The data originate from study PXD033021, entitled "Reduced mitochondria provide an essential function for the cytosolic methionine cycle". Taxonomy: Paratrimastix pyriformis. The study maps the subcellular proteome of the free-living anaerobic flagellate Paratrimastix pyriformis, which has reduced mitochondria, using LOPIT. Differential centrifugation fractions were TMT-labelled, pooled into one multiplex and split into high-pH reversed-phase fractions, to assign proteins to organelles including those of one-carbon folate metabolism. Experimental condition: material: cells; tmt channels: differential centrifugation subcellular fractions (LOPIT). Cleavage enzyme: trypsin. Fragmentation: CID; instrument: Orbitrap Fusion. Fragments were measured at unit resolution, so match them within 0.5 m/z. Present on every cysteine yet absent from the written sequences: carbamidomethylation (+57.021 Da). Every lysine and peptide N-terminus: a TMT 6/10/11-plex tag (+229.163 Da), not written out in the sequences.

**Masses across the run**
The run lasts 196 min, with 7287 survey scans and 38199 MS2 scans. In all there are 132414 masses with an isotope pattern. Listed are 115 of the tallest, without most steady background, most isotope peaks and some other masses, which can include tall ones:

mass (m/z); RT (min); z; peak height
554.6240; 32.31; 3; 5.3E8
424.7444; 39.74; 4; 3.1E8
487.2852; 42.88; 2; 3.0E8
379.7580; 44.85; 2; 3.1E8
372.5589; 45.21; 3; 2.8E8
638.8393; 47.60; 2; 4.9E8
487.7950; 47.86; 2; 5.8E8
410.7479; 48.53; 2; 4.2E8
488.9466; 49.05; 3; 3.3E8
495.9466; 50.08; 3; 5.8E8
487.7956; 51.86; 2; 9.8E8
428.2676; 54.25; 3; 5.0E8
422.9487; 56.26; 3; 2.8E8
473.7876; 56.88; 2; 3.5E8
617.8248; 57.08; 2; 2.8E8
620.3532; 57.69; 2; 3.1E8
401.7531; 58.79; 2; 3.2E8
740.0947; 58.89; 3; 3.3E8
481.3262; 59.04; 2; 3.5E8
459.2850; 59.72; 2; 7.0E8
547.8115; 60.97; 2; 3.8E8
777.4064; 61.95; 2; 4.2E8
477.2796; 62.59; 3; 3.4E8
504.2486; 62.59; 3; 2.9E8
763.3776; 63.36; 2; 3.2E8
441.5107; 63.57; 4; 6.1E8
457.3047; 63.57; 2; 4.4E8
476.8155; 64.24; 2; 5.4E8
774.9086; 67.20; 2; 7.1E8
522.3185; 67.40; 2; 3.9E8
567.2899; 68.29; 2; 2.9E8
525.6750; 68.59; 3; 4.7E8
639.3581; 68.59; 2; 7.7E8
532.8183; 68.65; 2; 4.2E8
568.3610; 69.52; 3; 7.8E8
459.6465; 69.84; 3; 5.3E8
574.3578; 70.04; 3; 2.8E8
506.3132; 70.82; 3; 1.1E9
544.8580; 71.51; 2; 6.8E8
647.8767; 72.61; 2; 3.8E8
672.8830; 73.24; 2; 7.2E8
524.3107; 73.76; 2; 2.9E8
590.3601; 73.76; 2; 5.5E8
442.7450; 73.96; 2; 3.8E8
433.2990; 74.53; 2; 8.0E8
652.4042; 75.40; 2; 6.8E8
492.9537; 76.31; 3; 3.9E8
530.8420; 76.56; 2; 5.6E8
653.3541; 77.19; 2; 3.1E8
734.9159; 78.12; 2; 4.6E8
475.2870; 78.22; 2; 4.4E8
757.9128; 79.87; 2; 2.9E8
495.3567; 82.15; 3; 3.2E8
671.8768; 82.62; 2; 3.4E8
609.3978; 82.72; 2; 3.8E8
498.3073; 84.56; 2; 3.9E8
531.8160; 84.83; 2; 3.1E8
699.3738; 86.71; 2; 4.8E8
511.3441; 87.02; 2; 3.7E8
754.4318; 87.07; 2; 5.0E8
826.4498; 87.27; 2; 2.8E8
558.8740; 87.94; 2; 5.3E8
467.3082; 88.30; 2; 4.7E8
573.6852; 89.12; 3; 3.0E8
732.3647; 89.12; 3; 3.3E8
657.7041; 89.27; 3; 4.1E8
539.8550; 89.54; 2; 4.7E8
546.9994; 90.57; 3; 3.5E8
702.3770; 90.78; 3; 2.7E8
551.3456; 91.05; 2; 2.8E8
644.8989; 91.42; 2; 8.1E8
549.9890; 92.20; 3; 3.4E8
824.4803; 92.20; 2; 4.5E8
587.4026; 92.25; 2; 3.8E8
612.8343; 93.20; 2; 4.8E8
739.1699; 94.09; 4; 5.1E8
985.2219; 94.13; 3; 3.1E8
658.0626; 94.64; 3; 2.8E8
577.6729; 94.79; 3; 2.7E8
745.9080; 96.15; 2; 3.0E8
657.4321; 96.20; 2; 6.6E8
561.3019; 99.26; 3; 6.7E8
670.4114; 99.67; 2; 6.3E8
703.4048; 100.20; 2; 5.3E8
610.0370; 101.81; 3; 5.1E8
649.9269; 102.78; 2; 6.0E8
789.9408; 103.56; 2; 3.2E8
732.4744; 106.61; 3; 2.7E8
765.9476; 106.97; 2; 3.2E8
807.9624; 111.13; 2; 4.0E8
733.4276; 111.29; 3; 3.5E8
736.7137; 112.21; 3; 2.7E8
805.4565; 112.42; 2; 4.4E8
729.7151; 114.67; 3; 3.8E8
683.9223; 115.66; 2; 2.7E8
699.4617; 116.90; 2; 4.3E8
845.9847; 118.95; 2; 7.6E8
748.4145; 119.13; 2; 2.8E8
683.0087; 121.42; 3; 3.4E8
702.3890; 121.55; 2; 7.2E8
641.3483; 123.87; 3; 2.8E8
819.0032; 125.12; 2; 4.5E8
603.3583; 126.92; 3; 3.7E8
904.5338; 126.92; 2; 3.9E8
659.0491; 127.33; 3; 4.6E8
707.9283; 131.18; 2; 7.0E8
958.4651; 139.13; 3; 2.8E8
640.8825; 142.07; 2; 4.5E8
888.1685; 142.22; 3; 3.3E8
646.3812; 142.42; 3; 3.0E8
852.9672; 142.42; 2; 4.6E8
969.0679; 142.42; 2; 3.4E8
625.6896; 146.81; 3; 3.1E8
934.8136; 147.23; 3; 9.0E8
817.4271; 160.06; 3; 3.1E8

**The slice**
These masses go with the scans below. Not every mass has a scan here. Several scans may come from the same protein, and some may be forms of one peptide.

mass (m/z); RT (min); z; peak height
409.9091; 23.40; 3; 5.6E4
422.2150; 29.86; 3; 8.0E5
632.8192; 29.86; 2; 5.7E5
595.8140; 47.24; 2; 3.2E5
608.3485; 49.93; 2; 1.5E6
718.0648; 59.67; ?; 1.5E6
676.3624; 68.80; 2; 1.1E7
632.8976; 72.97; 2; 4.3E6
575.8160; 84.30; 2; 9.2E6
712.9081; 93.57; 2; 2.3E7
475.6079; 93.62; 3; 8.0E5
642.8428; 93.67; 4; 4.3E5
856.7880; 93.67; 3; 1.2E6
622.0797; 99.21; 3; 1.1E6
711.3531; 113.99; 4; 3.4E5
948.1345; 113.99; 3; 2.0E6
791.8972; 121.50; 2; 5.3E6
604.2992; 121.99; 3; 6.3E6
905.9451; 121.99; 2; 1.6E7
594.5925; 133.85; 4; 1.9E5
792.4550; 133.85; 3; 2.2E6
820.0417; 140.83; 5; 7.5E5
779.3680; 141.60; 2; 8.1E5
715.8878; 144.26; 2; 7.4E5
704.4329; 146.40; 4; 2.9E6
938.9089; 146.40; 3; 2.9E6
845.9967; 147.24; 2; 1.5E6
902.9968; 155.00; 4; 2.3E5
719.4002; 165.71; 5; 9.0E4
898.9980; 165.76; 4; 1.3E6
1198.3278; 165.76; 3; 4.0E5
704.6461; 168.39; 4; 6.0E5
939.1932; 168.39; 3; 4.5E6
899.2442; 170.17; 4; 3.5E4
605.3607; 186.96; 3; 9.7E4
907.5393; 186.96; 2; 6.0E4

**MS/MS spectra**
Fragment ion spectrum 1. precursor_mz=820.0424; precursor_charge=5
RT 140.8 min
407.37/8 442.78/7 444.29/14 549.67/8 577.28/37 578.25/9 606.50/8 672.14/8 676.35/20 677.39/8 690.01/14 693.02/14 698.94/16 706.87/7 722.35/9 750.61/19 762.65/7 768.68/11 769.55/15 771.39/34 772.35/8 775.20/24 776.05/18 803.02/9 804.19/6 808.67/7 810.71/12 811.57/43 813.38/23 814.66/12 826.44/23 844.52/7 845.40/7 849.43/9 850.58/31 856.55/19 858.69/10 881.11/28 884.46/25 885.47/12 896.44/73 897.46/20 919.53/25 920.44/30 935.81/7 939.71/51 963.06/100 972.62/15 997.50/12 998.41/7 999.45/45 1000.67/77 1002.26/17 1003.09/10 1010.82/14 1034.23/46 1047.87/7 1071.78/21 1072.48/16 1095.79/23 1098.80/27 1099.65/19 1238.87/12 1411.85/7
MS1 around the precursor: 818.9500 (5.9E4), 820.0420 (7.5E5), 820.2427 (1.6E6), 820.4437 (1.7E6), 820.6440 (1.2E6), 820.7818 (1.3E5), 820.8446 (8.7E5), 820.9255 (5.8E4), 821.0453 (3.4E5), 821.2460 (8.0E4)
Sequence: ARLTPDDIDVIEAHGTGTPLGDPIEVNALAHVFASPR via the M+2 peak - moderate, 65%; else ARLTPDDIDVIEAHGTGTPLGDPIEVN(deam)ALAHVFASPR via the M+1 peak - very low, 15%
The extra dalton could be deamidation or an isotope peak.
From: Narbonolide/10-deoxymethynolide synthase PikA1 (PAPYR_8948, A0ABQ8U9J5), if the peptide is right
Identified fragments under the best match:
* 407.37 = y7^2
* 577.28 = y5
* 578.25 = y5 M+1
* 676.35 = y6
* 677.39 = y6 M+1
* 813.38 = y7
* 884.46 = y8
* 885.47 = y8 M+1
* 997.50 = y9
* 1002.26 = y19^2

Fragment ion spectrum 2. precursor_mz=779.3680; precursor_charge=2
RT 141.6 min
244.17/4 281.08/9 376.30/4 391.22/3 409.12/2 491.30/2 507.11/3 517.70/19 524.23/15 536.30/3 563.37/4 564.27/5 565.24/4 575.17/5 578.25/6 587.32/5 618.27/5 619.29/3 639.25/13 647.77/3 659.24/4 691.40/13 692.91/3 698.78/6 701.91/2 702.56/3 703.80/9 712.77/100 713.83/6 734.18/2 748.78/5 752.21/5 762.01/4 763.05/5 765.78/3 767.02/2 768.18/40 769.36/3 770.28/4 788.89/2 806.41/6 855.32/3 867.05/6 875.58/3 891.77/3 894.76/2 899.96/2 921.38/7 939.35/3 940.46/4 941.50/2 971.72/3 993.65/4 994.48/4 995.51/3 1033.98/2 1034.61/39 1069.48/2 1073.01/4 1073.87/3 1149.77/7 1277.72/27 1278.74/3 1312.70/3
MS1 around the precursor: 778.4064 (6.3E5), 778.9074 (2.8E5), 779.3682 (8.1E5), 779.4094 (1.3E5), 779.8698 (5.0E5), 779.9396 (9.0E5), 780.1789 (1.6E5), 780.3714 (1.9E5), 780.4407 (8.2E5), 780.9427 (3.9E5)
Sequence: SGGFIDDIDQFD - very high, 99%
From: Narbonolide/10-deoxymethynolide synthase PikA1 (PAPYR_8948, A0ABQ8U9J5)
Identified fragments:
* 281.08 = y2
* 391.22 = y3-18
* 409.12 = y3
* 507.11 = y4-17
* 524.23 = y4
* 578.25 = b4
* 691.40 = b5
* 752.21 = y6
* 806.41 = b6
* 921.38 = b7
* 1034.61 = b8
* 1277.72 = b10
* 1278.74 = b10 M+1

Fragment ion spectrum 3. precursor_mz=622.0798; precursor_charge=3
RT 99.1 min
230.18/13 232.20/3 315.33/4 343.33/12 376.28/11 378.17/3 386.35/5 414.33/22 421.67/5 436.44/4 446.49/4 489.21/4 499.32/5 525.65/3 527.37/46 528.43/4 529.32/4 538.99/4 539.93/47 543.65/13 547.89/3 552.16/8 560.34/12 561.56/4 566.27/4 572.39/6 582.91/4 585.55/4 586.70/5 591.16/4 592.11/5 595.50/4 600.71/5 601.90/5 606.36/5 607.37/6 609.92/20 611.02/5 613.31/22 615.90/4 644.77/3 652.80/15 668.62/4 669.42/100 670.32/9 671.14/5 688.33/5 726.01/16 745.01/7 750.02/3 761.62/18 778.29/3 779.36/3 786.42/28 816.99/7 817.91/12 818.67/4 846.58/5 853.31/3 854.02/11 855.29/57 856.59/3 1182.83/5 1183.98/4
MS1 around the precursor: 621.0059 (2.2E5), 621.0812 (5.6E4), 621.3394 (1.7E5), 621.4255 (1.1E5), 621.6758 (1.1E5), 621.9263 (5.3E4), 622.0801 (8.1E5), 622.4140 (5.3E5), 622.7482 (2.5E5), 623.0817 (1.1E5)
Sequence: LALPPKPEALK - very high, 99%
From: Narbonolide/10-deoxymethynolide synthase PikA1 (PAPYR_8948, A0ABQ8U9J5)
Identified fragments:
* 315.33 = a1
* 343.33 = b1
* 376.28 = y1
* 386.35 = a2
* 414.33 = b2
* 499.32 = a3
* 527.37 = b3
* 528.43 = b3 M+1
* 539.93 = b6^2
* 560.34 = y3
* 572.39 = y6^2
* 652.80 = b8^2
* 669.42 = y8^2
* 726.01 = y9^2
* 745.01 = b10^2
* 761.62 = y10^2
* 786.42 = y5

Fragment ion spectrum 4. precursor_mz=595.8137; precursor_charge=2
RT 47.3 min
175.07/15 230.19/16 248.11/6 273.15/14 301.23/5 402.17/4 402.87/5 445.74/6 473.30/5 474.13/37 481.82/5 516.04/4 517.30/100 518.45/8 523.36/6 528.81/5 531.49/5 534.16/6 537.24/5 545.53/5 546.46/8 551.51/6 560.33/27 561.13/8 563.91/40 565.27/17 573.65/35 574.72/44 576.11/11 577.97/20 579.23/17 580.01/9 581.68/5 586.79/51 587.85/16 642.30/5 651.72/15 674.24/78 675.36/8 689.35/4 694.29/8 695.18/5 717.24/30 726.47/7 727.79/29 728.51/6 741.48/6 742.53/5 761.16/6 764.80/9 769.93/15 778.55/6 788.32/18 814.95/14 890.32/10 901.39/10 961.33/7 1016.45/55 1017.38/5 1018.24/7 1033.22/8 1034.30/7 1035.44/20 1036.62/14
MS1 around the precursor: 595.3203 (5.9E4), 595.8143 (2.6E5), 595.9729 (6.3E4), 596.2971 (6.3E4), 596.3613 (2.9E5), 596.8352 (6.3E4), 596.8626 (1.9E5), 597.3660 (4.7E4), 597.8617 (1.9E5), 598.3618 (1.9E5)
Sequence: ATDAEAIDR - very high, 99%
From: Narbonolide/10-deoxymethynolide synthase PikA1 (PAPYR_8948, A0ABQ8U9J5)
Identified fragments:
* 175.07 = y1
* 273.15 = a1
* 301.23 = b1
* 402.17 = b2
* 445.74 = y8^2
* 474.13 = y4
* 517.30 = b3
* 518.45 = b3 M+1
* 586.79 = precursor-18^2
* 674.24 = y6
* 675.36 = y6 M+1
* 689.35 = a5
* 717.24 = b5
* 788.32 = b6
* 890.32 = y8
* 901.39 = b7
* 1016.45 = b8
* 1017.38 = b8 M+1

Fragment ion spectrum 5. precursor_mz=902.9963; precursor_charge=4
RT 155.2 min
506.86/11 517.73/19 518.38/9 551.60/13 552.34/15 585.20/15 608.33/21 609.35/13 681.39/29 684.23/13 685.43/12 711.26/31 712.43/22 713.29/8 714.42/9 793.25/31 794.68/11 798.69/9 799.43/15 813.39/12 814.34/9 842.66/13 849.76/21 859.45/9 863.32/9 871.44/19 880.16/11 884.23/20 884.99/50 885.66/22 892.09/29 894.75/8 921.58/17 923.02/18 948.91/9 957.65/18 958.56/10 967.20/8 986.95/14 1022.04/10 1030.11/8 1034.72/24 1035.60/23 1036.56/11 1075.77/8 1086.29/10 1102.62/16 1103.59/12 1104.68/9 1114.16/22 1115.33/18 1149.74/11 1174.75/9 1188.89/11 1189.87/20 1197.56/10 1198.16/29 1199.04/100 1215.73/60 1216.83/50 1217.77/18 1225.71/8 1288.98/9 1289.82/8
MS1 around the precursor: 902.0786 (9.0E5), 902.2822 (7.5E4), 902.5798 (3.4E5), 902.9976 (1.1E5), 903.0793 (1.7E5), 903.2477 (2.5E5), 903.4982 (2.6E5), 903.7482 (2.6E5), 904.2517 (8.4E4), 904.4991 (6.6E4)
Sequence: GAQVVECELPAGQQAPLVVLGQTPLLGM(ox)MK - low, 60%; else GAQVVECELPAGQQAPLVVLGQTPLLGMM(ox)K - very low, 25%
Positional isomers that this scan does not fully resolve.
From: Narbonolide/10-deoxymethynolide synthase PikA1 (PAPYR_8948, A0ABQ8U9J5)
Identified fragments under the best match:
* 711.26 = y4
* 921.58 = y15^2
* 1034.72 = y7
* 1102.62 = b8
* 1103.59 = b8 M+1
* 1215.73 = b9
* 1216.83 = b9 M+1

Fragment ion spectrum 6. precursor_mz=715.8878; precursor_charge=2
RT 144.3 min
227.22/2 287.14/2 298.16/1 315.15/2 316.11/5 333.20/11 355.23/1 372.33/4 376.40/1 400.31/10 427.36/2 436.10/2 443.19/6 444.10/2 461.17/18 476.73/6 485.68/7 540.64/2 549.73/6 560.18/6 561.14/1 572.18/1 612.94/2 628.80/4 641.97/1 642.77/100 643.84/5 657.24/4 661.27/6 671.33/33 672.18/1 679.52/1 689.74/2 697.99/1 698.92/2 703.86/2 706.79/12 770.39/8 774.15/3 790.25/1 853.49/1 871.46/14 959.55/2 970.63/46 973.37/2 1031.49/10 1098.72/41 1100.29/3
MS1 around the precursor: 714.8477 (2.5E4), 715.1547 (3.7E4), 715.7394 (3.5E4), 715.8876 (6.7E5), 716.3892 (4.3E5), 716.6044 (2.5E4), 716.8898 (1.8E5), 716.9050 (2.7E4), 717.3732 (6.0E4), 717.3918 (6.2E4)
Sequence: GLPCLTVQWGA - very high, 99%
From: Narbonolide/10-deoxymethynolide synthase PikA1 (PAPYR_8948, A0ABQ8U9J5)
Identified fragments:
* 287.14 = b1
* 315.15 = y3-18
* 316.11 = y3-17
* 333.20 = y3
* 372.33 = a2
* 400.31 = b2
* 443.19 = y4-18
* 461.17 = y4
* 560.18 = y5
* 561.14 = y5 M+1
* 657.24 = b4
* 661.27 = y6
* 706.79 = precursor-18^2
* 770.39 = b5
* 871.46 = b6
* 970.63 = b7
* 1031.49 = y9
* 1098.72 = b8

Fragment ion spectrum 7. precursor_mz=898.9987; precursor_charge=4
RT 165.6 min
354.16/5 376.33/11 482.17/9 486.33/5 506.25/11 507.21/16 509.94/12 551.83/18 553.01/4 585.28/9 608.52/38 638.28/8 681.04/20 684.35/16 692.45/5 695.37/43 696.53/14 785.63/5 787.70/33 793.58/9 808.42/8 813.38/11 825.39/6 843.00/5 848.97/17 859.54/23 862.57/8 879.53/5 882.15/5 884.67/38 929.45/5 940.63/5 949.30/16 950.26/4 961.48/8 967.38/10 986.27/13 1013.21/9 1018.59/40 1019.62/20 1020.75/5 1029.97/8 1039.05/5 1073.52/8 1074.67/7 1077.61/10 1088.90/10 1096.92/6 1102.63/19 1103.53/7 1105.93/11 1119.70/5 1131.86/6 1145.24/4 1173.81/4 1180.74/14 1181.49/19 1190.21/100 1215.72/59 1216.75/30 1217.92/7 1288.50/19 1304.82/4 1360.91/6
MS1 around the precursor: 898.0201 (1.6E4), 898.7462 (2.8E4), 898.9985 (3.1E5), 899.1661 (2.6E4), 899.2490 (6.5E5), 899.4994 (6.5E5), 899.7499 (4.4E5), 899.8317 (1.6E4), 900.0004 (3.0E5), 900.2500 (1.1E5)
Sequence: GAQVVECELPAGQQAPLVVLGQTPLLGMMK - very high, 99%
From: Narbonolide/10-deoxymethynolide synthase PikA1 (PAPYR_8948, A0ABQ8U9J5)
Identified fragments:
* 376.33 = y1
* 486.33 = b3
* 507.21 = y2
* 509.94 = y7^2
* 585.28 = b4
* 608.52 = b9^2
* 638.28 = y3
* 684.35 = b5
* 695.37 = y4
* 696.53 = y4 M+1
* 808.42 = y5
* 813.38 = b6
* 848.97 = b14^2
* 884.67 = b15^2
* 949.30 = y16^2
* 1013.21 = y17^2
* 1018.59 = y7
* 1019.62 = y7 M+1
* 1039.05 = b18^2
* 1077.61 = y18^2
* 1088.90 = b19^2
* 1102.63 = b8 or y8-17
* 1105.93 = y19^2
* 1119.70 = y8
* 1145.24 = b20^2
* 1173.81 = b21^2
* 1180.74 = y21-18^2
* 1215.72 = b9
* 1216.75 = b9 M+1
* 1288.50 = b23^2
* 1304.82 = y10

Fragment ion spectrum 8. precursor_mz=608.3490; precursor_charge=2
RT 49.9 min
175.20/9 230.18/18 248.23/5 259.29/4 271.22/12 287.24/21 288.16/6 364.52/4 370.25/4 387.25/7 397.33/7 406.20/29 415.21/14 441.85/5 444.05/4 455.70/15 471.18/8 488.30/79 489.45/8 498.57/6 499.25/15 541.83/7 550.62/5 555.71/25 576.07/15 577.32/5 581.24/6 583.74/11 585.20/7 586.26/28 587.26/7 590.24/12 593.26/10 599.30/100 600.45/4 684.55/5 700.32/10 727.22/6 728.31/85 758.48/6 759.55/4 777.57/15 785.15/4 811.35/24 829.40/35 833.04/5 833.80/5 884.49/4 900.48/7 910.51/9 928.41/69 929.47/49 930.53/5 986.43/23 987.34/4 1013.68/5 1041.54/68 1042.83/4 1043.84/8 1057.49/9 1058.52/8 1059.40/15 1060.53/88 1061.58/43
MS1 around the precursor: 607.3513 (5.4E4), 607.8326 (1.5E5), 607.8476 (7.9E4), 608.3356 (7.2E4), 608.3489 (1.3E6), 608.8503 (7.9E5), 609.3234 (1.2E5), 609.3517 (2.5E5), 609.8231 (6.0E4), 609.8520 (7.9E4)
Sequence: GPSQETVIR - very high, 99%
From: Narbonolide/10-deoxymethynolide synthase PikA1 (PAPYR_8948, A0ABQ8U9J5)
Identified fragments:
* 175.20 = y1
* 259.29 = a1
* 271.22 = y2-17
* 287.24 = b1
* 288.16 = y2
* 370.25 = y3-17
* 387.25 = y3
* 471.18 = b3
* 488.30 = y4
* 489.45 = y4 M+1
* 581.24 = b4-18
* 700.32 = a5
* 728.31 = b5
* 811.35 = b6-18
* 829.40 = b6
* 900.48 = a7
* 910.51 = b7-18
* 928.41 = b7
* 929.47 = y8
* 930.53 = y8 M+1
* 1041.54 = b8

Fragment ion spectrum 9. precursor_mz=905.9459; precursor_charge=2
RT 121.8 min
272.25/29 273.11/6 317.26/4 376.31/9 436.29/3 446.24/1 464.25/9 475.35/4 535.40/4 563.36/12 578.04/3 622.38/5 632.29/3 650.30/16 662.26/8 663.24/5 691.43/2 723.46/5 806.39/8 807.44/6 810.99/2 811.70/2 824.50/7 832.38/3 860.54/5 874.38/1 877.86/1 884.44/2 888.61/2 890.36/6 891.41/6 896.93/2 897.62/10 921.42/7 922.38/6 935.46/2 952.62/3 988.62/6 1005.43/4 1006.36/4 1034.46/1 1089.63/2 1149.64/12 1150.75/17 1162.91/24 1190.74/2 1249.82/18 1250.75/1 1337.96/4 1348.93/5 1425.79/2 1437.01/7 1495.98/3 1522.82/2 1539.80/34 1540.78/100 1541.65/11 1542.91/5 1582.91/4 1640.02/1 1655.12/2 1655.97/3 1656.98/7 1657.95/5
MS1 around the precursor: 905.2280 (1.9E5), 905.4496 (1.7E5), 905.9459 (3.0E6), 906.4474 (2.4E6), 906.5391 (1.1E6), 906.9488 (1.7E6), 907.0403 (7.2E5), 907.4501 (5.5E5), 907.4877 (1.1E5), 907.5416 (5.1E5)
Compared with scan 2, this peptide measures about 253.16 Da heavier. Shared peaks include scan 2's b5, b6, b7 and b8. Moved by the same mass: scan 2's y3 to 662.26 (y5 here), y6 to 1005.43 (y8 here).
Sequence: SGGFIDDIDQFDPR - very high, 99%
From: Narbonolide/10-deoxymethynolide synthase PikA1 (PAPYR_8948, A0ABQ8U9J5)
Identified fragments:
* 272.25 = y2
* 317.26 = b1
* 662.26 = y5
* 691.43 = b5
* 806.39 = b6
* 890.36 = y7
* 897.62 = precursor-17^2
* 921.42 = b7
* 1005.43 = y8
* 1034.46 = b8
* 1149.64 = b9
* 1539.80 = b12

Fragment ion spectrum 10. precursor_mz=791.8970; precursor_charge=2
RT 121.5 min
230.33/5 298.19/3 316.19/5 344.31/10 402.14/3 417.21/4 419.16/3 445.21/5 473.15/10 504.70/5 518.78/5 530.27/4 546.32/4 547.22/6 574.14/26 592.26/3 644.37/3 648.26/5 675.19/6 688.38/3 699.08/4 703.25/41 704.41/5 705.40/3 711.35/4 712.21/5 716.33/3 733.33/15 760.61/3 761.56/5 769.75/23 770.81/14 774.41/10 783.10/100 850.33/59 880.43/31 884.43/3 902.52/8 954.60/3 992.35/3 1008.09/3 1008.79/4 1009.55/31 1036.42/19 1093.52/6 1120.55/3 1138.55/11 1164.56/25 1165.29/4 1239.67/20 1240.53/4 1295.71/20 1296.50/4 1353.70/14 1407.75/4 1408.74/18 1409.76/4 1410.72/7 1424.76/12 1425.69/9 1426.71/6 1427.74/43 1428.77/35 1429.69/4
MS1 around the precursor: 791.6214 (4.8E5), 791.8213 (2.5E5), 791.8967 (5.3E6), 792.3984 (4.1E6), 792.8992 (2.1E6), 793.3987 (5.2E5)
Sequence: NTEEFWQMLR - very high, 99%
From: Narbonolide/10-deoxymethynolide synthase PikA1 (PAPYR_8948, A0ABQ8U9J5)
Identified fragments:
* 316.19 = a1
* 344.31 = b1
* 402.14 = y3-17
* 417.21 = a2
* 419.16 = y3
* 445.21 = b2
* 530.27 = y4-17
* 546.32 = a3
* 547.22 = y4
* 574.14 = b3
* 703.25 = b4
* 704.41 = b4 M+1
* 716.33 = y5-17
* 733.33 = y5
* 783.10 = precursor-18^2
* 850.33 = b5
* 880.43 = y6
* 1009.55 = y7
* 1036.42 = b6
* 1120.55 = y8-18
* 1138.55 = y8
* 1164.56 = b7
* 1239.67 = y9
* 1240.53 = y9 M+1
* 1295.71 = b8
* 1408.74 = b9
* 1409.76 = b9 M+1

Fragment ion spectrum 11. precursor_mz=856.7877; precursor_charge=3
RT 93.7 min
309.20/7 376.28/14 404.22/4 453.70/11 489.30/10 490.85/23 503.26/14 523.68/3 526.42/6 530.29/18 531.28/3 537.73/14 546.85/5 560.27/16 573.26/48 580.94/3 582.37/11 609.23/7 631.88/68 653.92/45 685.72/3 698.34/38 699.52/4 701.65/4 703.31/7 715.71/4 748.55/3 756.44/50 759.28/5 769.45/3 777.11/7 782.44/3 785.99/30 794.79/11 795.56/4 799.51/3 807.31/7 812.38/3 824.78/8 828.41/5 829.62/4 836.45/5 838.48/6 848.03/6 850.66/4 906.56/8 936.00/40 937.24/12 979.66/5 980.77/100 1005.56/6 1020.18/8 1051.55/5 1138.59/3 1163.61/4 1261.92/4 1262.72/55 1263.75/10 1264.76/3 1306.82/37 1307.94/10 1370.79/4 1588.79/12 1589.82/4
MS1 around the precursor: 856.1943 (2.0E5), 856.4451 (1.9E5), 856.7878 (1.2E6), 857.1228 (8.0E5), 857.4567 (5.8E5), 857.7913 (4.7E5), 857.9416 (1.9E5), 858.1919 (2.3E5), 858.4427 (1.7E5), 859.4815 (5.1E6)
Sequence: N(deam)SGSCAVVSAVPASAPNAPAPGK - high, 90%
From: Narbonolide/10-deoxymethynolide synthase PikA1 (PAPYR_8948, A0ABQ8U9J5)
Identified fragments:
* 376.28 = y1
* 453.70 = b7^2
* 489.30 = b3
* 490.85 = y8^2
* 503.26 = b8^2
* 526.42 = y9^2
* 530.29 = y3
* 531.28 = y3 M+1
* 582.37 = b10^2
* 631.88 = b11^2
* 653.92 = y12^2
* 698.34 = y5
* 699.52 = y5 M+1
* 703.31 = y13^2
* 769.45 = y6
* 782.44 = y15^2
* 785.99 = b15-18^2
* 794.79 = b15^2
* 807.31 = b6
* 906.56 = b7
* 936.00 = b18^2
* 980.77 = y8
* 1005.56 = b8
* 1020.18 = b20^2
* 1051.55 = y9
* 1138.59 = y10
* 1163.61 = b10
* 1262.72 = b11
* 1263.75 = b11 M+1
* 1306.82 = y12
* 1307.94 = y12 M+1
* 1588.79 = b15
* 1589.82 = b15 M+1

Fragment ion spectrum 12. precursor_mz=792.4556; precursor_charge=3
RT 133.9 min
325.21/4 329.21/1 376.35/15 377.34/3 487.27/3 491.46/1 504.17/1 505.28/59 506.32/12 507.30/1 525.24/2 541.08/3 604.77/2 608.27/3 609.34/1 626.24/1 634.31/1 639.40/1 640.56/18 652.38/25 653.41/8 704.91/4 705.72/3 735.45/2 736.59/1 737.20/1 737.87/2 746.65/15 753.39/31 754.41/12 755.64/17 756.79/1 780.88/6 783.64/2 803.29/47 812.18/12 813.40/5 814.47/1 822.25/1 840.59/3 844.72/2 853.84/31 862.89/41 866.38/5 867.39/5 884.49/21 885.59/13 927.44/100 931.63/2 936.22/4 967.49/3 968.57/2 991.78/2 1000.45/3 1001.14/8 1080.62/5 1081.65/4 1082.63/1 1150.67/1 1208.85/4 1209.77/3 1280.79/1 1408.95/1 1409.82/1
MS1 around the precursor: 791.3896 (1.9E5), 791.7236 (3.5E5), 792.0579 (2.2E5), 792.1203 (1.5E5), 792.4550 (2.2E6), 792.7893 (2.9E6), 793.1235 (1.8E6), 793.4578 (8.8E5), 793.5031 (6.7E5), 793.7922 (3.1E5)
Sequence: VILEEAPVQAETITFEK - very high, 99%
From: Narbonolide/10-deoxymethynolide synthase PikA1 (PAPYR_8948, A0ABQ8U9J5)
Identified fragments:
* 329.21 = b1
* 376.35 = y1
* 487.27 = y2-18
* 505.28 = y2
* 506.32 = y2 M+1
* 541.08 = b8^2
* 604.77 = b9^2
* 640.56 = b10^2
* 652.38 = y3
* 653.41 = y3 M+1
* 704.91 = b11^2
* 735.45 = y4-18
* 736.59 = y4-18 M+1
* 746.65 = y11^2 or b12-18^2
* 753.39 = y4
* 754.41 = y4 M+1
* 755.64 = b12^2
* 803.29 = b13-18^2
* 812.18 = b13^2
* 862.89 = b14^2
* 884.49 = b6
* 885.59 = b6 M+1
* 927.44 = b15-18^2
* 936.22 = b15^2
* 1000.45 = b16^2
* 1080.62 = b8
* 1081.65 = b8 M+1
* 1208.85 = b9
* 1209.77 = b9 M+1

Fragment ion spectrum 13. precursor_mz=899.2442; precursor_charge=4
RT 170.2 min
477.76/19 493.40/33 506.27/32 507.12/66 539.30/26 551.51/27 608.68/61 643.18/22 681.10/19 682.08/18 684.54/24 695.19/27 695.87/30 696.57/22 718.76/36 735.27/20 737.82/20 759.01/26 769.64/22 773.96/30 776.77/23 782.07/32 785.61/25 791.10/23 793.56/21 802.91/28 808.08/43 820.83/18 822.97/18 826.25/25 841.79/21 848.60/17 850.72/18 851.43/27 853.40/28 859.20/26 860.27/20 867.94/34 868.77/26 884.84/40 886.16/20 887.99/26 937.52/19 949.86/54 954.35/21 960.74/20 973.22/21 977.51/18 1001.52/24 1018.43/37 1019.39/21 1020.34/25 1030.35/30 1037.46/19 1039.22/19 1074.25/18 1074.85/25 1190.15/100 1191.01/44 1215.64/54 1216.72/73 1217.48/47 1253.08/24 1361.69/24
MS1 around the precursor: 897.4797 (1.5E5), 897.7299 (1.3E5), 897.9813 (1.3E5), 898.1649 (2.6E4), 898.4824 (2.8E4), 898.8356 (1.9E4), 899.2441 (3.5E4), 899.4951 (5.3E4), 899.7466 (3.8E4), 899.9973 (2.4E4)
Sequence: GAQVVECELPAGQ(deam)QAPLVVLGQTPLLGMMK - very low, 30%; else GAQVVECELPAGQQ(deam)APLVVLGQTPLLGMMK - very low, 15%; else GAQVVECELPAGQQAPLVVLGQ(deam)TPLLGMMK - very low, 10%
From: Narbonolide/10-deoxymethynolide synthase PikA1 (PAPYR_8948, A0ABQ8U9J5), if the peptide is right
Identified fragments under the best match:
* 507.12 = y2
* 695.19 = y4
* 759.01 = y12^2
* 808.08 = y5
* 884.84 = b15^2
* 973.22 = b7
* 1018.43 = y7
* 1019.39 = y7 M+1
* 1030.35 = b18-18^2
* 1190.15 = y21^2
* 1215.64 = b9

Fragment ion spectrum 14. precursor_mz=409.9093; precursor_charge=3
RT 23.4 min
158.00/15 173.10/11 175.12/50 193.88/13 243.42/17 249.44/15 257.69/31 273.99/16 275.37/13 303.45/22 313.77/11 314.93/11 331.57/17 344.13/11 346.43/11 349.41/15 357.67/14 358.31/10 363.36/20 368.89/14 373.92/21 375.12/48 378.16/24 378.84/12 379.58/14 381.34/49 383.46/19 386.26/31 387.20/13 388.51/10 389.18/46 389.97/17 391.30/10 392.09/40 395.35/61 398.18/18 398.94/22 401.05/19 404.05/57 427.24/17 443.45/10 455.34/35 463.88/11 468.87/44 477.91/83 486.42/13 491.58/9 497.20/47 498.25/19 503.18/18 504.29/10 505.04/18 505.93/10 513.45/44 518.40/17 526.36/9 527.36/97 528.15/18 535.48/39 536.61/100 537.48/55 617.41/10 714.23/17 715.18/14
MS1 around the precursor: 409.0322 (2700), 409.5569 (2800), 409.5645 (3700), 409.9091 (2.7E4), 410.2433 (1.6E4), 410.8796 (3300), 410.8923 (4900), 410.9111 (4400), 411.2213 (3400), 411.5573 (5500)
Sequence: RQPNQTVR - very high, 99%
From: Narbonolide/10-deoxymethynolide synthase PikA1 (PAPYR_8948, A0ABQ8U9J5)
Identified fragments:
* 175.12 = y1
* 193.88 = b1^2
* 257.69 = b2^2
* 273.99 = y2
* 357.67 = y6^2
* 363.36 = b4^2
* 375.12 = y3
* 386.26 = b1
* 404.05 = precursor-18^3
* 427.24 = b5^2
* 477.91 = b6^2
* 503.18 = y4
* 527.36 = b7^2
* 617.41 = y5

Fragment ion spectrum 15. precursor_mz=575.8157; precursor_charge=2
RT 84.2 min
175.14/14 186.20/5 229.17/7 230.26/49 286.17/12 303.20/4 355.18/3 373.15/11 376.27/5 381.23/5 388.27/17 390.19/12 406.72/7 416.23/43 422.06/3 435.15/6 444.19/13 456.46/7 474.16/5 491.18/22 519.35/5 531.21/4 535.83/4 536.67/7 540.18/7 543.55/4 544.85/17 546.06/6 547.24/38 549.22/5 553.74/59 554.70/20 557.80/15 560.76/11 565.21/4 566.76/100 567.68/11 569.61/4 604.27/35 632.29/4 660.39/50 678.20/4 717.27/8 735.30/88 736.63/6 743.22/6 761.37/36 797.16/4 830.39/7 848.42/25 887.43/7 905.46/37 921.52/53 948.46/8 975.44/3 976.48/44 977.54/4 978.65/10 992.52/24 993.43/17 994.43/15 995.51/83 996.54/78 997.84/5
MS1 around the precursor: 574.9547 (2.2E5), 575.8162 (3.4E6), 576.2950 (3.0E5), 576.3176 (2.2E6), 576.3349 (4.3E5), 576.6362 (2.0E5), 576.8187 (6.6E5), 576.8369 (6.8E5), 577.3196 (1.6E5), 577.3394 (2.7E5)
Sequence: WMLTSGAR - very high, 99%
From: Narbonolide/10-deoxymethynolide synthase PikA1 (PAPYR_8948, A0ABQ8U9J5)
Identified fragments:
* 175.14 = y1
* 229.17 = y2-17
* 286.17 = y3-17
* 303.20 = y3
* 373.15 = y4-17
* 388.27 = a1
* 390.19 = y4
* 416.23 = b1
* 474.16 = y5-17
* 491.18 = y5
* 519.35 = a2
* 547.24 = b2
* 566.76 = precursor-18^2
* 604.27 = y6
* 632.29 = a3
* 660.39 = b3
* 717.27 = y7-18
* 735.30 = y7
* 761.37 = b4
* 830.39 = b5-18
* 848.42 = b5
* 887.43 = b6-18
* 905.46 = b6
* 948.46 = a7
* 976.48 = b7
* 977.54 = b7 M+1

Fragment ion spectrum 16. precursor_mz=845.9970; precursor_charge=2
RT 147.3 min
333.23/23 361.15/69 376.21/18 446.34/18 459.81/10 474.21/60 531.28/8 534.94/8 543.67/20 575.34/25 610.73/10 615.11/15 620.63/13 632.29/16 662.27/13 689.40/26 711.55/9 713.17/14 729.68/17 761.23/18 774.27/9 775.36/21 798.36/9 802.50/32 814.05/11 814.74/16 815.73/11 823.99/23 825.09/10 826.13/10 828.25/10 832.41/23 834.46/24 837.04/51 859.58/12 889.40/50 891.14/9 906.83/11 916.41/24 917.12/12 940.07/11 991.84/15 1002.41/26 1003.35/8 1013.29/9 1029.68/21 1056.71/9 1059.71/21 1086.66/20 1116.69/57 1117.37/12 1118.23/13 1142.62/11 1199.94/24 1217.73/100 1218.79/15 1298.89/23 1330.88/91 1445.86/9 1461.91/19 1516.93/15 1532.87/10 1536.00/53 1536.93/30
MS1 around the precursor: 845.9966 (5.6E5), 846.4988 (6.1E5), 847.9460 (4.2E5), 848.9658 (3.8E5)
Sequence: MITGGLGGLGLVFAR - very high, 99%
From: Narbonolide/10-deoxymethynolide synthase PikA1 (PAPYR_8948, A0ABQ8U9J5)
Identified fragments:
* 333.23 = a1
* 361.15 = b1
* 376.21 = y3-17
* 446.34 = a2
* 474.21 = b2 or y4-18
* 575.34 = b3
* 632.29 = b4
* 662.27 = y6
* 689.40 = b5
* 775.36 = y7
* 802.50 = b6
* 832.41 = y8
* 837.04 = precursor-18^2
* 859.58 = b7
* 889.40 = y9
* 916.41 = b8
* 1002.41 = y10
* 1003.35 = y10 M+1
* 1029.68 = b9
* 1059.71 = y11
* 1086.66 = b10
* 1116.69 = y12
* 1217.73 = y13
* 1218.79 = y13 M+1
* 1298.89 = b12
* 1330.88 = y14
* 1445.86 = b13
* 1516.93 = b14

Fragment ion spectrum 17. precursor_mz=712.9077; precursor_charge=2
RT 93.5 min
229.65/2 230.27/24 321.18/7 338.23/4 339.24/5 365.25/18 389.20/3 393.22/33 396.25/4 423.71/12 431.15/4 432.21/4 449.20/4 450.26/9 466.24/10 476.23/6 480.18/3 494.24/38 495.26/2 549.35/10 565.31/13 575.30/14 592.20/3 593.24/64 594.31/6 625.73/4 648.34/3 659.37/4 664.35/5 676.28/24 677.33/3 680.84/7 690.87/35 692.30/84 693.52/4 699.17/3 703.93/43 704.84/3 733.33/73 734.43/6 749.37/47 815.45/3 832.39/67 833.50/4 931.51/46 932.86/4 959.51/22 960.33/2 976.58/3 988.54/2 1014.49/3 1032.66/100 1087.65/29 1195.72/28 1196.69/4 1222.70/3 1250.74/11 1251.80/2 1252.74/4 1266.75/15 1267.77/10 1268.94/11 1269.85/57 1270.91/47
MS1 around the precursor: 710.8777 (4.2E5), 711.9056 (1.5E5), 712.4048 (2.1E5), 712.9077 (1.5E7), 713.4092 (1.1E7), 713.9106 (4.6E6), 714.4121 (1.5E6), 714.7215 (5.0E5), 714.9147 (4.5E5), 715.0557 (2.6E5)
Sequence: YTVVGPLQYR - very high, 99%
From: Narbonolide/10-deoxymethynolide synthase PikA1 (PAPYR_8948, A0ABQ8U9J5)
Identified fragments:
* 321.18 = y2-17
* 338.23 = y2
* 365.25 = a1
* 393.22 = b1
* 449.20 = y3-17
* 466.24 = a2 or y3
* 476.23 = b2-18
* 494.24 = b2
* 495.26 = b2 M+1
* 565.31 = a3
* 575.30 = b3-18
* 593.24 = b3
* 594.31 = b3 M+1
* 659.37 = y5-17
* 664.35 = a4
* 676.28 = y5
* 677.33 = y5 M+1
* 692.30 = b4
* 703.93 = precursor-18^2
* 733.33 = y6
* 734.43 = y6 M+1
* 749.37 = b5
* 815.45 = y7-17
* 832.39 = y7
* 833.50 = y7 M+1
* 931.51 = y8
* 959.51 = b7
* 960.33 = b7 M+1
* 1014.49 = y9-18
* 1032.66 = y9
* 1087.65 = b8
* 1222.70 = a9
* 1250.74 = b9
* 1251.80 = b9 M+1

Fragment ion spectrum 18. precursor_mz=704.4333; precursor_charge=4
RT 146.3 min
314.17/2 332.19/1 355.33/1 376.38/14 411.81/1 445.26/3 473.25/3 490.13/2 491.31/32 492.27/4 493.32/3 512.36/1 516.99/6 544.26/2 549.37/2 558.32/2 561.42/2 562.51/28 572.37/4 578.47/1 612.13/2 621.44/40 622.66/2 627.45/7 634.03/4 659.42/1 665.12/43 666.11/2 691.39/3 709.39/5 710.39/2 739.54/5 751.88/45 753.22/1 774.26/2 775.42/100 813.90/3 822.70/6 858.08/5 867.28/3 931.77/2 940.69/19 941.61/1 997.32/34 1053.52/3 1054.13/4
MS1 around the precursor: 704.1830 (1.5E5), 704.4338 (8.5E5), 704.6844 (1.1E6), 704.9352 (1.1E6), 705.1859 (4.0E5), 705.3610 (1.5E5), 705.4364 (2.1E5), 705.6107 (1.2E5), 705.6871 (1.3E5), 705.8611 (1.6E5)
Sequence: LKPLLTPGQAAPSFLIFADK - very high, 99%
From: Narbonolide/10-deoxymethynolide synthase PikA1 (PAPYR_8948, A0ABQ8U9J5)
Identified fragments:
* 376.38 = y1
* 491.31 = y2
* 492.27 = y2 M+1
* 562.51 = y3
* 634.03 = y9^2
* 691.39 = y4-18
* 709.39 = y4
* 710.39 = y4 M+1
* 739.54 = b10^2
* 775.42 = b11^2
* 822.70 = y5
* 858.08 = b13-18^2
* 867.28 = b13^2
* 931.77 = b14-18^2
* 940.69 = b14^2
* 997.32 = b15^2

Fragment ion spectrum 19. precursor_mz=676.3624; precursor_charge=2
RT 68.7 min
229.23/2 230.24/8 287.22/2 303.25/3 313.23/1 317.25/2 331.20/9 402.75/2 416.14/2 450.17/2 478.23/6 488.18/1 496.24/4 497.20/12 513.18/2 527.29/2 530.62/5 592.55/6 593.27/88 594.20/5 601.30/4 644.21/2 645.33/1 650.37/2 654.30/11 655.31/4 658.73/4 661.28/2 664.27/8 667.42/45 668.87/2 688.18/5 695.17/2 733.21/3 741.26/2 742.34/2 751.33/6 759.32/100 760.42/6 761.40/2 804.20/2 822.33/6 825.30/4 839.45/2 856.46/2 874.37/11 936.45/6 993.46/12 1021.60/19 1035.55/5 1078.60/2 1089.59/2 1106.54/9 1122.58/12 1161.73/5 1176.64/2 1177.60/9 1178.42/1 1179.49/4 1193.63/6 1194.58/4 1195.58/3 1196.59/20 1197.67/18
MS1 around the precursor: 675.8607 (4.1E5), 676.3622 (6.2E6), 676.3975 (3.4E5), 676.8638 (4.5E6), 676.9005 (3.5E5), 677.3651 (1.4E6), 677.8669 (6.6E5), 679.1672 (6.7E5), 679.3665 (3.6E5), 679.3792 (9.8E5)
Sequence: TFDASANGIAR - very high, 99%
From: Narbonolide/10-deoxymethynolide synthase PikA1 (PAPYR_8948, A0ABQ8U9J5)
Identified fragments:
* 303.25 = a1
* 331.20 = b1
* 478.23 = b2
* 513.18 = y5-17
* 593.27 = b3
* 594.20 = b3 M+1
* 601.30 = y6
* 664.27 = b4
* 667.42 = precursor-18^2
* 688.18 = y7
* 742.34 = y8-17
* 751.33 = b5
* 759.32 = y8
* 760.42 = y8 M+1
* 822.33 = b6
* 874.37 = y9
* 936.45 = b7
* 993.46 = b8
* 1021.60 = y10
* 1078.60 = a9
* 1106.54 = b9
* 1177.60 = b10
* 1178.42 = b10 M+1

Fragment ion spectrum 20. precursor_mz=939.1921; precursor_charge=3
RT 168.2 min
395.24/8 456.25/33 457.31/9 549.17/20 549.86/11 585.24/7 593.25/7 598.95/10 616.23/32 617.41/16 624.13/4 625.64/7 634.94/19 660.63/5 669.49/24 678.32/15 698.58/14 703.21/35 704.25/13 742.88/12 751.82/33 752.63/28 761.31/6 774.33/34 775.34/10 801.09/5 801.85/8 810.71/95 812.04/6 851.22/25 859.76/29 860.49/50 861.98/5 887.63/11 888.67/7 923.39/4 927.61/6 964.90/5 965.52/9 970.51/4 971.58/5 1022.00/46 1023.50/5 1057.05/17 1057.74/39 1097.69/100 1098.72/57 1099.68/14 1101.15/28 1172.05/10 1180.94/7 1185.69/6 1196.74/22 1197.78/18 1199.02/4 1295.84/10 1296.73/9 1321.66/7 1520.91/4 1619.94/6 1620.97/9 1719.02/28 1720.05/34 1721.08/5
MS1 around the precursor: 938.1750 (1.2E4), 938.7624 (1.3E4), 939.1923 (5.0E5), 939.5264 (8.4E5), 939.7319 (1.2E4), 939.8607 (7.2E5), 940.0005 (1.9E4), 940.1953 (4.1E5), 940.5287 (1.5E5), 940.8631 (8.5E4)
Sequence: LLEIGGGTGGTTSFVVPLLASCPALR - very high, 99%
From: Narbonolide/10-deoxymethynolide synthase PikA1 (PAPYR_8948, A0ABQ8U9J5)
Identified fragments:
* 456.25 = y4 or b2
* 549.17 = y10^2
* 585.24 = b3
* 598.95 = y11^2
* 616.23 = y5
* 617.41 = y5 M+1
* 678.32 = b13-18^2
* 698.58 = b4
* 703.21 = y6
* 704.25 = y6 M+1
* 751.82 = b14-18^2
* 774.33 = y7
* 775.34 = y7 M+1
* 801.85 = b15-18^2 or b15-17^2
* 810.71 = b15^2
* 859.76 = b16^2
* 887.63 = y8
* 888.67 = y8 M+1
* 923.39 = y18^2
* 970.51 = b8
* 1022.00 = b19^2
* 1057.05 = b20^2
* 1097.69 = y10
* 1098.72 = y10 M+1
* 1185.69 = b11
* 1196.74 = y11
* 1197.78 = y11 M+1
* 1295.84 = y12
* 1296.73 = y12 M+1
* 1520.91 = b14
* 1619.94 = b15
* 1719.02 = b16
* 1720.05 = b16 M+1

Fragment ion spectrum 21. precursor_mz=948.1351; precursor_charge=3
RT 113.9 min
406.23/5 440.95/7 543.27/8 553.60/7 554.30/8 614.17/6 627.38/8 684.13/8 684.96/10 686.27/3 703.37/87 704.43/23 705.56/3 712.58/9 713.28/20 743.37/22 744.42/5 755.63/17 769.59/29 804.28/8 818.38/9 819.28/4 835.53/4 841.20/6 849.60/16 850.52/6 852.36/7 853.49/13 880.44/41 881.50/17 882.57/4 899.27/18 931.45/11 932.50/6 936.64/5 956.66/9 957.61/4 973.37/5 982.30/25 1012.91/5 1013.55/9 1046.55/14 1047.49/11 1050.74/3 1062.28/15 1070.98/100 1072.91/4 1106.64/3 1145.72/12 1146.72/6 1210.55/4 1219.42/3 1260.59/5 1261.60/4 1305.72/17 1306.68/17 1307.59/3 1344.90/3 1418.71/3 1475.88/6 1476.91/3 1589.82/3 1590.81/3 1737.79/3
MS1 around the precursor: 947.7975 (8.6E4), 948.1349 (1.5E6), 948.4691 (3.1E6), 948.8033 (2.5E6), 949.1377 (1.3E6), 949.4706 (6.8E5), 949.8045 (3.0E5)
Sequence: AIEAEHPEFNGLCVDLDPTVSGSR - very high, 99%
From: Narbonolide/10-deoxymethynolide synthase PikA1 (PAPYR_8948, A0ABQ8U9J5)
Identified fragments:
* 406.23 = y4
* 440.95 = b6^2
* 543.27 = b3
* 627.38 = b9^2
* 686.27 = y7-17
* 703.37 = y7
* 704.43 = y7 M+1
* 713.28 = b11^2
* 743.37 = b5
* 744.42 = b5 M+1
* 769.59 = b12^2
* 818.38 = y8
* 819.28 = y8 M+1
* 849.60 = b13^2
* 880.44 = b6
* 881.50 = b6 M+1
* 899.27 = b14^2
* 931.45 = y9
* 932.50 = y9 M+1
* 956.66 = b15^2
* 982.30 = y18^2
* 1012.91 = b16^2
* 1046.55 = y10
* 1047.49 = y10 M+1
* 1050.74 = y19^2
* 1070.98 = b17^2
* 1106.64 = b8
* 1145.72 = y11
* 1146.72 = y11 M+1
* 1305.72 = y12
* 1418.71 = y13
* 1589.82 = y15
* 1590.81 = y15 M+1

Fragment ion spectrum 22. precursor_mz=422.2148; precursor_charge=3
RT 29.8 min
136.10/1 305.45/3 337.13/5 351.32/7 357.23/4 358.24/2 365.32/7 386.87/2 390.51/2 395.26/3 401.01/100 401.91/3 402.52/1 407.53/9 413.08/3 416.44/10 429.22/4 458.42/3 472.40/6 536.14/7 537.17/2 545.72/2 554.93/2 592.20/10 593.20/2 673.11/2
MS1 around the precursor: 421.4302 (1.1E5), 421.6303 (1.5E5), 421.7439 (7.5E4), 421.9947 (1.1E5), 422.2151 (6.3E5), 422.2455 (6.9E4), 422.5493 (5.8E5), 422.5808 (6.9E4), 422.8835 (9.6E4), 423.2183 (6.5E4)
Sequence: QAYHDVM(ox)R - very high, 99%
From: Narbonolide/10-deoxymethynolide synthase PikA1 (PAPYR_8948, A0ABQ8U9J5)
Identified fragments:
* 337.13 = y5^2
* 365.32 = b4^2
* 401.01 = a2
* 416.44 = precursor-18^3
* 429.22 = b2
* 472.40 = b6^2
* 536.14 = y4
* 537.17 = y4 M+1
* 592.20 = b3
* 593.20 = b3 M+1

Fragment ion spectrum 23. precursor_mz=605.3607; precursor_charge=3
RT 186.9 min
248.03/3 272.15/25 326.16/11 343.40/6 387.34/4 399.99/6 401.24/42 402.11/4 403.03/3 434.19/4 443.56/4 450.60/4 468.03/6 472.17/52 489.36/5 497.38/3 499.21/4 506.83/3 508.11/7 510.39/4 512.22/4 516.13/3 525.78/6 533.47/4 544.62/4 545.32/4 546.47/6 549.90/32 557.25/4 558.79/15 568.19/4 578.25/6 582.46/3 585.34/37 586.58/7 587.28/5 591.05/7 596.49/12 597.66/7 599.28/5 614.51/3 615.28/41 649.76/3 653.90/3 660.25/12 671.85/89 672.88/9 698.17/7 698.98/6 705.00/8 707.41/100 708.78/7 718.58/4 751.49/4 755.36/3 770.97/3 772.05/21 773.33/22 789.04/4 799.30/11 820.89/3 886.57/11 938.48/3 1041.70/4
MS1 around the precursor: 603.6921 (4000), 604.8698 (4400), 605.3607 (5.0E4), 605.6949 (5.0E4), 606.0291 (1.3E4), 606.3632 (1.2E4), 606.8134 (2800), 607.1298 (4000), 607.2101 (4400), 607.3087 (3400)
Sequence: LMSVILETLLAEPR - very high, 99%
From: Narbonolide/10-deoxymethynolide synthase PikA1 (PAPYR_8948, A0ABQ8U9J5)
Identified fragments:
* 272.15 = y2
* 401.24 = y3
* 402.11 = y3 M+1
* 472.17 = y4
* 549.90 = b8-18^2
* 558.79 = b8^2
* 585.34 = y5
* 615.28 = b9^2
* 660.25 = b4
* 671.85 = b10^2
* 707.41 = b11^2
* 755.36 = b5-18
* 772.05 = b12^2
* 773.33 = b5
* 799.30 = y7
* 886.57 = b6

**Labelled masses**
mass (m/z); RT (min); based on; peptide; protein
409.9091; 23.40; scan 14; RQPNQTVR; Narbonolide/10-deoxymethynolide synthase PikA1 (A0ABQ8U9J5)
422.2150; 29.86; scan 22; QAYHDVM(ox)R; Narbonolide/10-deoxymethynolide synthase PikA1 (A0ABQ8U9J5)
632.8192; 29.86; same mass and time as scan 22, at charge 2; QAYHDVM(ox)R; Narbonolide/10-deoxymethynolide synthase PikA1 (A0ABQ8U9J5)
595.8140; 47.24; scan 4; ATDAEAIDR; Narbonolide/10-deoxymethynolide synthase PikA1 (A0ABQ8U9J5)
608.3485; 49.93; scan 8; GPSQETVIR; Narbonolide/10-deoxymethynolide synthase PikA1 (A0ABQ8U9J5)
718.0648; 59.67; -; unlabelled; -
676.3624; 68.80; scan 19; TFDASANGIAR; Narbonolide/10-deoxymethynolide synthase PikA1 (A0ABQ8U9J5)
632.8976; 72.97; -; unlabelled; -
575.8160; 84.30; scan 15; WMLTSGAR; Narbonolide/10-deoxymethynolide synthase PikA1 (A0ABQ8U9J5)
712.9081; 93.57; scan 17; YTVVGPLQYR; Narbonolide/10-deoxymethynolide synthase PikA1 (A0ABQ8U9J5)
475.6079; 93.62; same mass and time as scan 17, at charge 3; YTVVGPLQYR; Narbonolide/10-deoxymethynolide synthase PikA1 (A0ABQ8U9J5)
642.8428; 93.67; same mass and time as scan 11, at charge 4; N(deam)SGSCAVVSAVPASAPNAPAPGK; Narbonolide/10-deoxymethynolide synthase PikA1 (A0ABQ8U9J5)
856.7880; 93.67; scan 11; N(deam)SGSCAVVSAVPASAPNAPAPGK; Narbonolide/10-deoxymethynolide synthase PikA1 (A0ABQ8U9J5)
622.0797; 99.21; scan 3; LALPPKPEALK; Narbonolide/10-deoxymethynolide synthase PikA1 (A0ABQ8U9J5)
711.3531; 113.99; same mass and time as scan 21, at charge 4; AIEAEHPEFNGLCVDLDPTVSGSR; Narbonolide/10-deoxymethynolide synthase PikA1 (A0ABQ8U9J5)
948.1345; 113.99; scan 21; AIEAEHPEFNGLCVDLDPTVSGSR; Narbonolide/10-deoxymethynolide synthase PikA1 (A0ABQ8U9J5)
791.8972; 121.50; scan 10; NTEEFWQMLR; Narbonolide/10-deoxymethynolide synthase PikA1 (A0ABQ8U9J5)
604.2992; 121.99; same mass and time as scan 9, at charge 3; SGGFIDDIDQFDPR; Narbonolide/10-deoxymethynolide synthase PikA1 (A0ABQ8U9J5)
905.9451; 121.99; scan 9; SGGFIDDIDQFDPR; Narbonolide/10-deoxymethynolide synthase PikA1 (A0ABQ8U9J5)
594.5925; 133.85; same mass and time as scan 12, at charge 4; VILEEAPVQAETITFEK; Narbonolide/10-deoxymethynolide synthase PikA1 (A0ABQ8U9J5)
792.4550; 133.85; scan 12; VILEEAPVQAETITFEK; Narbonolide/10-deoxymethynolide synthase PikA1 (A0ABQ8U9J5)
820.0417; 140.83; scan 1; ARLTPDDIDVIEAHGTGTPLGDPIEVNALAHVFASPR via the M+2 peak (uncertain); Narbonolide/10-deoxymethynolide synthase PikA1 (A0ABQ8U9J5), if the peptide is right
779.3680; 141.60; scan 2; SGGFIDDIDQFD; Narbonolide/10-deoxymethynolide synthase PikA1 (A0ABQ8U9J5)
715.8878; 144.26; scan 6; GLPCLTVQWGA; Narbonolide/10-deoxymethynolide synthase PikA1 (A0ABQ8U9J5)
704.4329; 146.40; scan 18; LKPLLTPGQAAPSFLIFADK; Narbonolide/10-deoxymethynolide synthase PikA1 (A0ABQ8U9J5)
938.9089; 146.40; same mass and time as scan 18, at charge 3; LKPLLTPGQAAPSFLIFADK; Narbonolide/10-deoxymethynolide synthase PikA1 (A0ABQ8U9J5)
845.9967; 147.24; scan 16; MITGGLGGLGLVFAR; Narbonolide/10-deoxymethynolide synthase PikA1 (A0ABQ8U9J5)
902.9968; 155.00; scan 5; GAQVVECELPAGQQAPLVVLGQTPLLGM(ox)MK (site uncertain); Narbonolide/10-deoxymethynolide synthase PikA1 (A0ABQ8U9J5)
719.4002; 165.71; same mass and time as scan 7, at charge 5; GAQVVECELPAGQQAPLVVLGQTPLLGMMK; Narbonolide/10-deoxymethynolide synthase PikA1 (A0ABQ8U9J5)
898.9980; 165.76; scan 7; GAQVVECELPAGQQAPLVVLGQTPLLGMMK; Narbonolide/10-deoxymethynolide synthase PikA1 (A0ABQ8U9J5)
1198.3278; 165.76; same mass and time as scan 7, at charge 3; GAQVVECELPAGQQAPLVVLGQTPLLGMMK; Narbonolide/10-deoxymethynolide synthase PikA1 (A0ABQ8U9J5)
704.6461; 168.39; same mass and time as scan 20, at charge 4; LLEIGGGTGGTTSFVVPLLASCPALR; Narbonolide/10-deoxymethynolide synthase PikA1 (A0ABQ8U9J5)
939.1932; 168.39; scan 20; LLEIGGGTGGTTSFVVPLLASCPALR; Narbonolide/10-deoxymethynolide synthase PikA1 (A0ABQ8U9J5)
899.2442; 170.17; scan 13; GAQVVECELPAGQ(deam)QAPLVVLGQTPLLGMMK (only a guess); Narbonolide/10-deoxymethynolide synthase PikA1 (A0ABQ8U9J5), if the peptide is right
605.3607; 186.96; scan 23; LMSVILETLLAEPR; Narbonolide/10-deoxymethynolide synthase PikA1 (A0ABQ8U9J5)
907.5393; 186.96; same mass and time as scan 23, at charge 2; LMSVILETLLAEPR; Narbonolide/10-deoxymethynolide synthase PikA1 (A0ABQ8U9J5)

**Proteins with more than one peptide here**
- Scans 2, 3, 4, 5, 6, 7, 8, 9, 10, 11, 12, 14, 15, 16, 17, 18, 19, 20, 21, 22 and 23: 20 peptides of Narbonolide/10-deoxymethynolide synthase PikA1 (PAPYR_8948, A0ABQ8U9J5). These scans cover residues 10779-10812, 10979-10998, 11020-11052, 11055-11063, 11135-11188, 11193-11206, 11225-11235, 11247-11269, 11416-11426, 11494-11501, 11672-11681, 11715-11728, 11879-11889, 11934-11942 and 12076-12092 of its 17079 residues. Scans 1 and 13 may belong here too.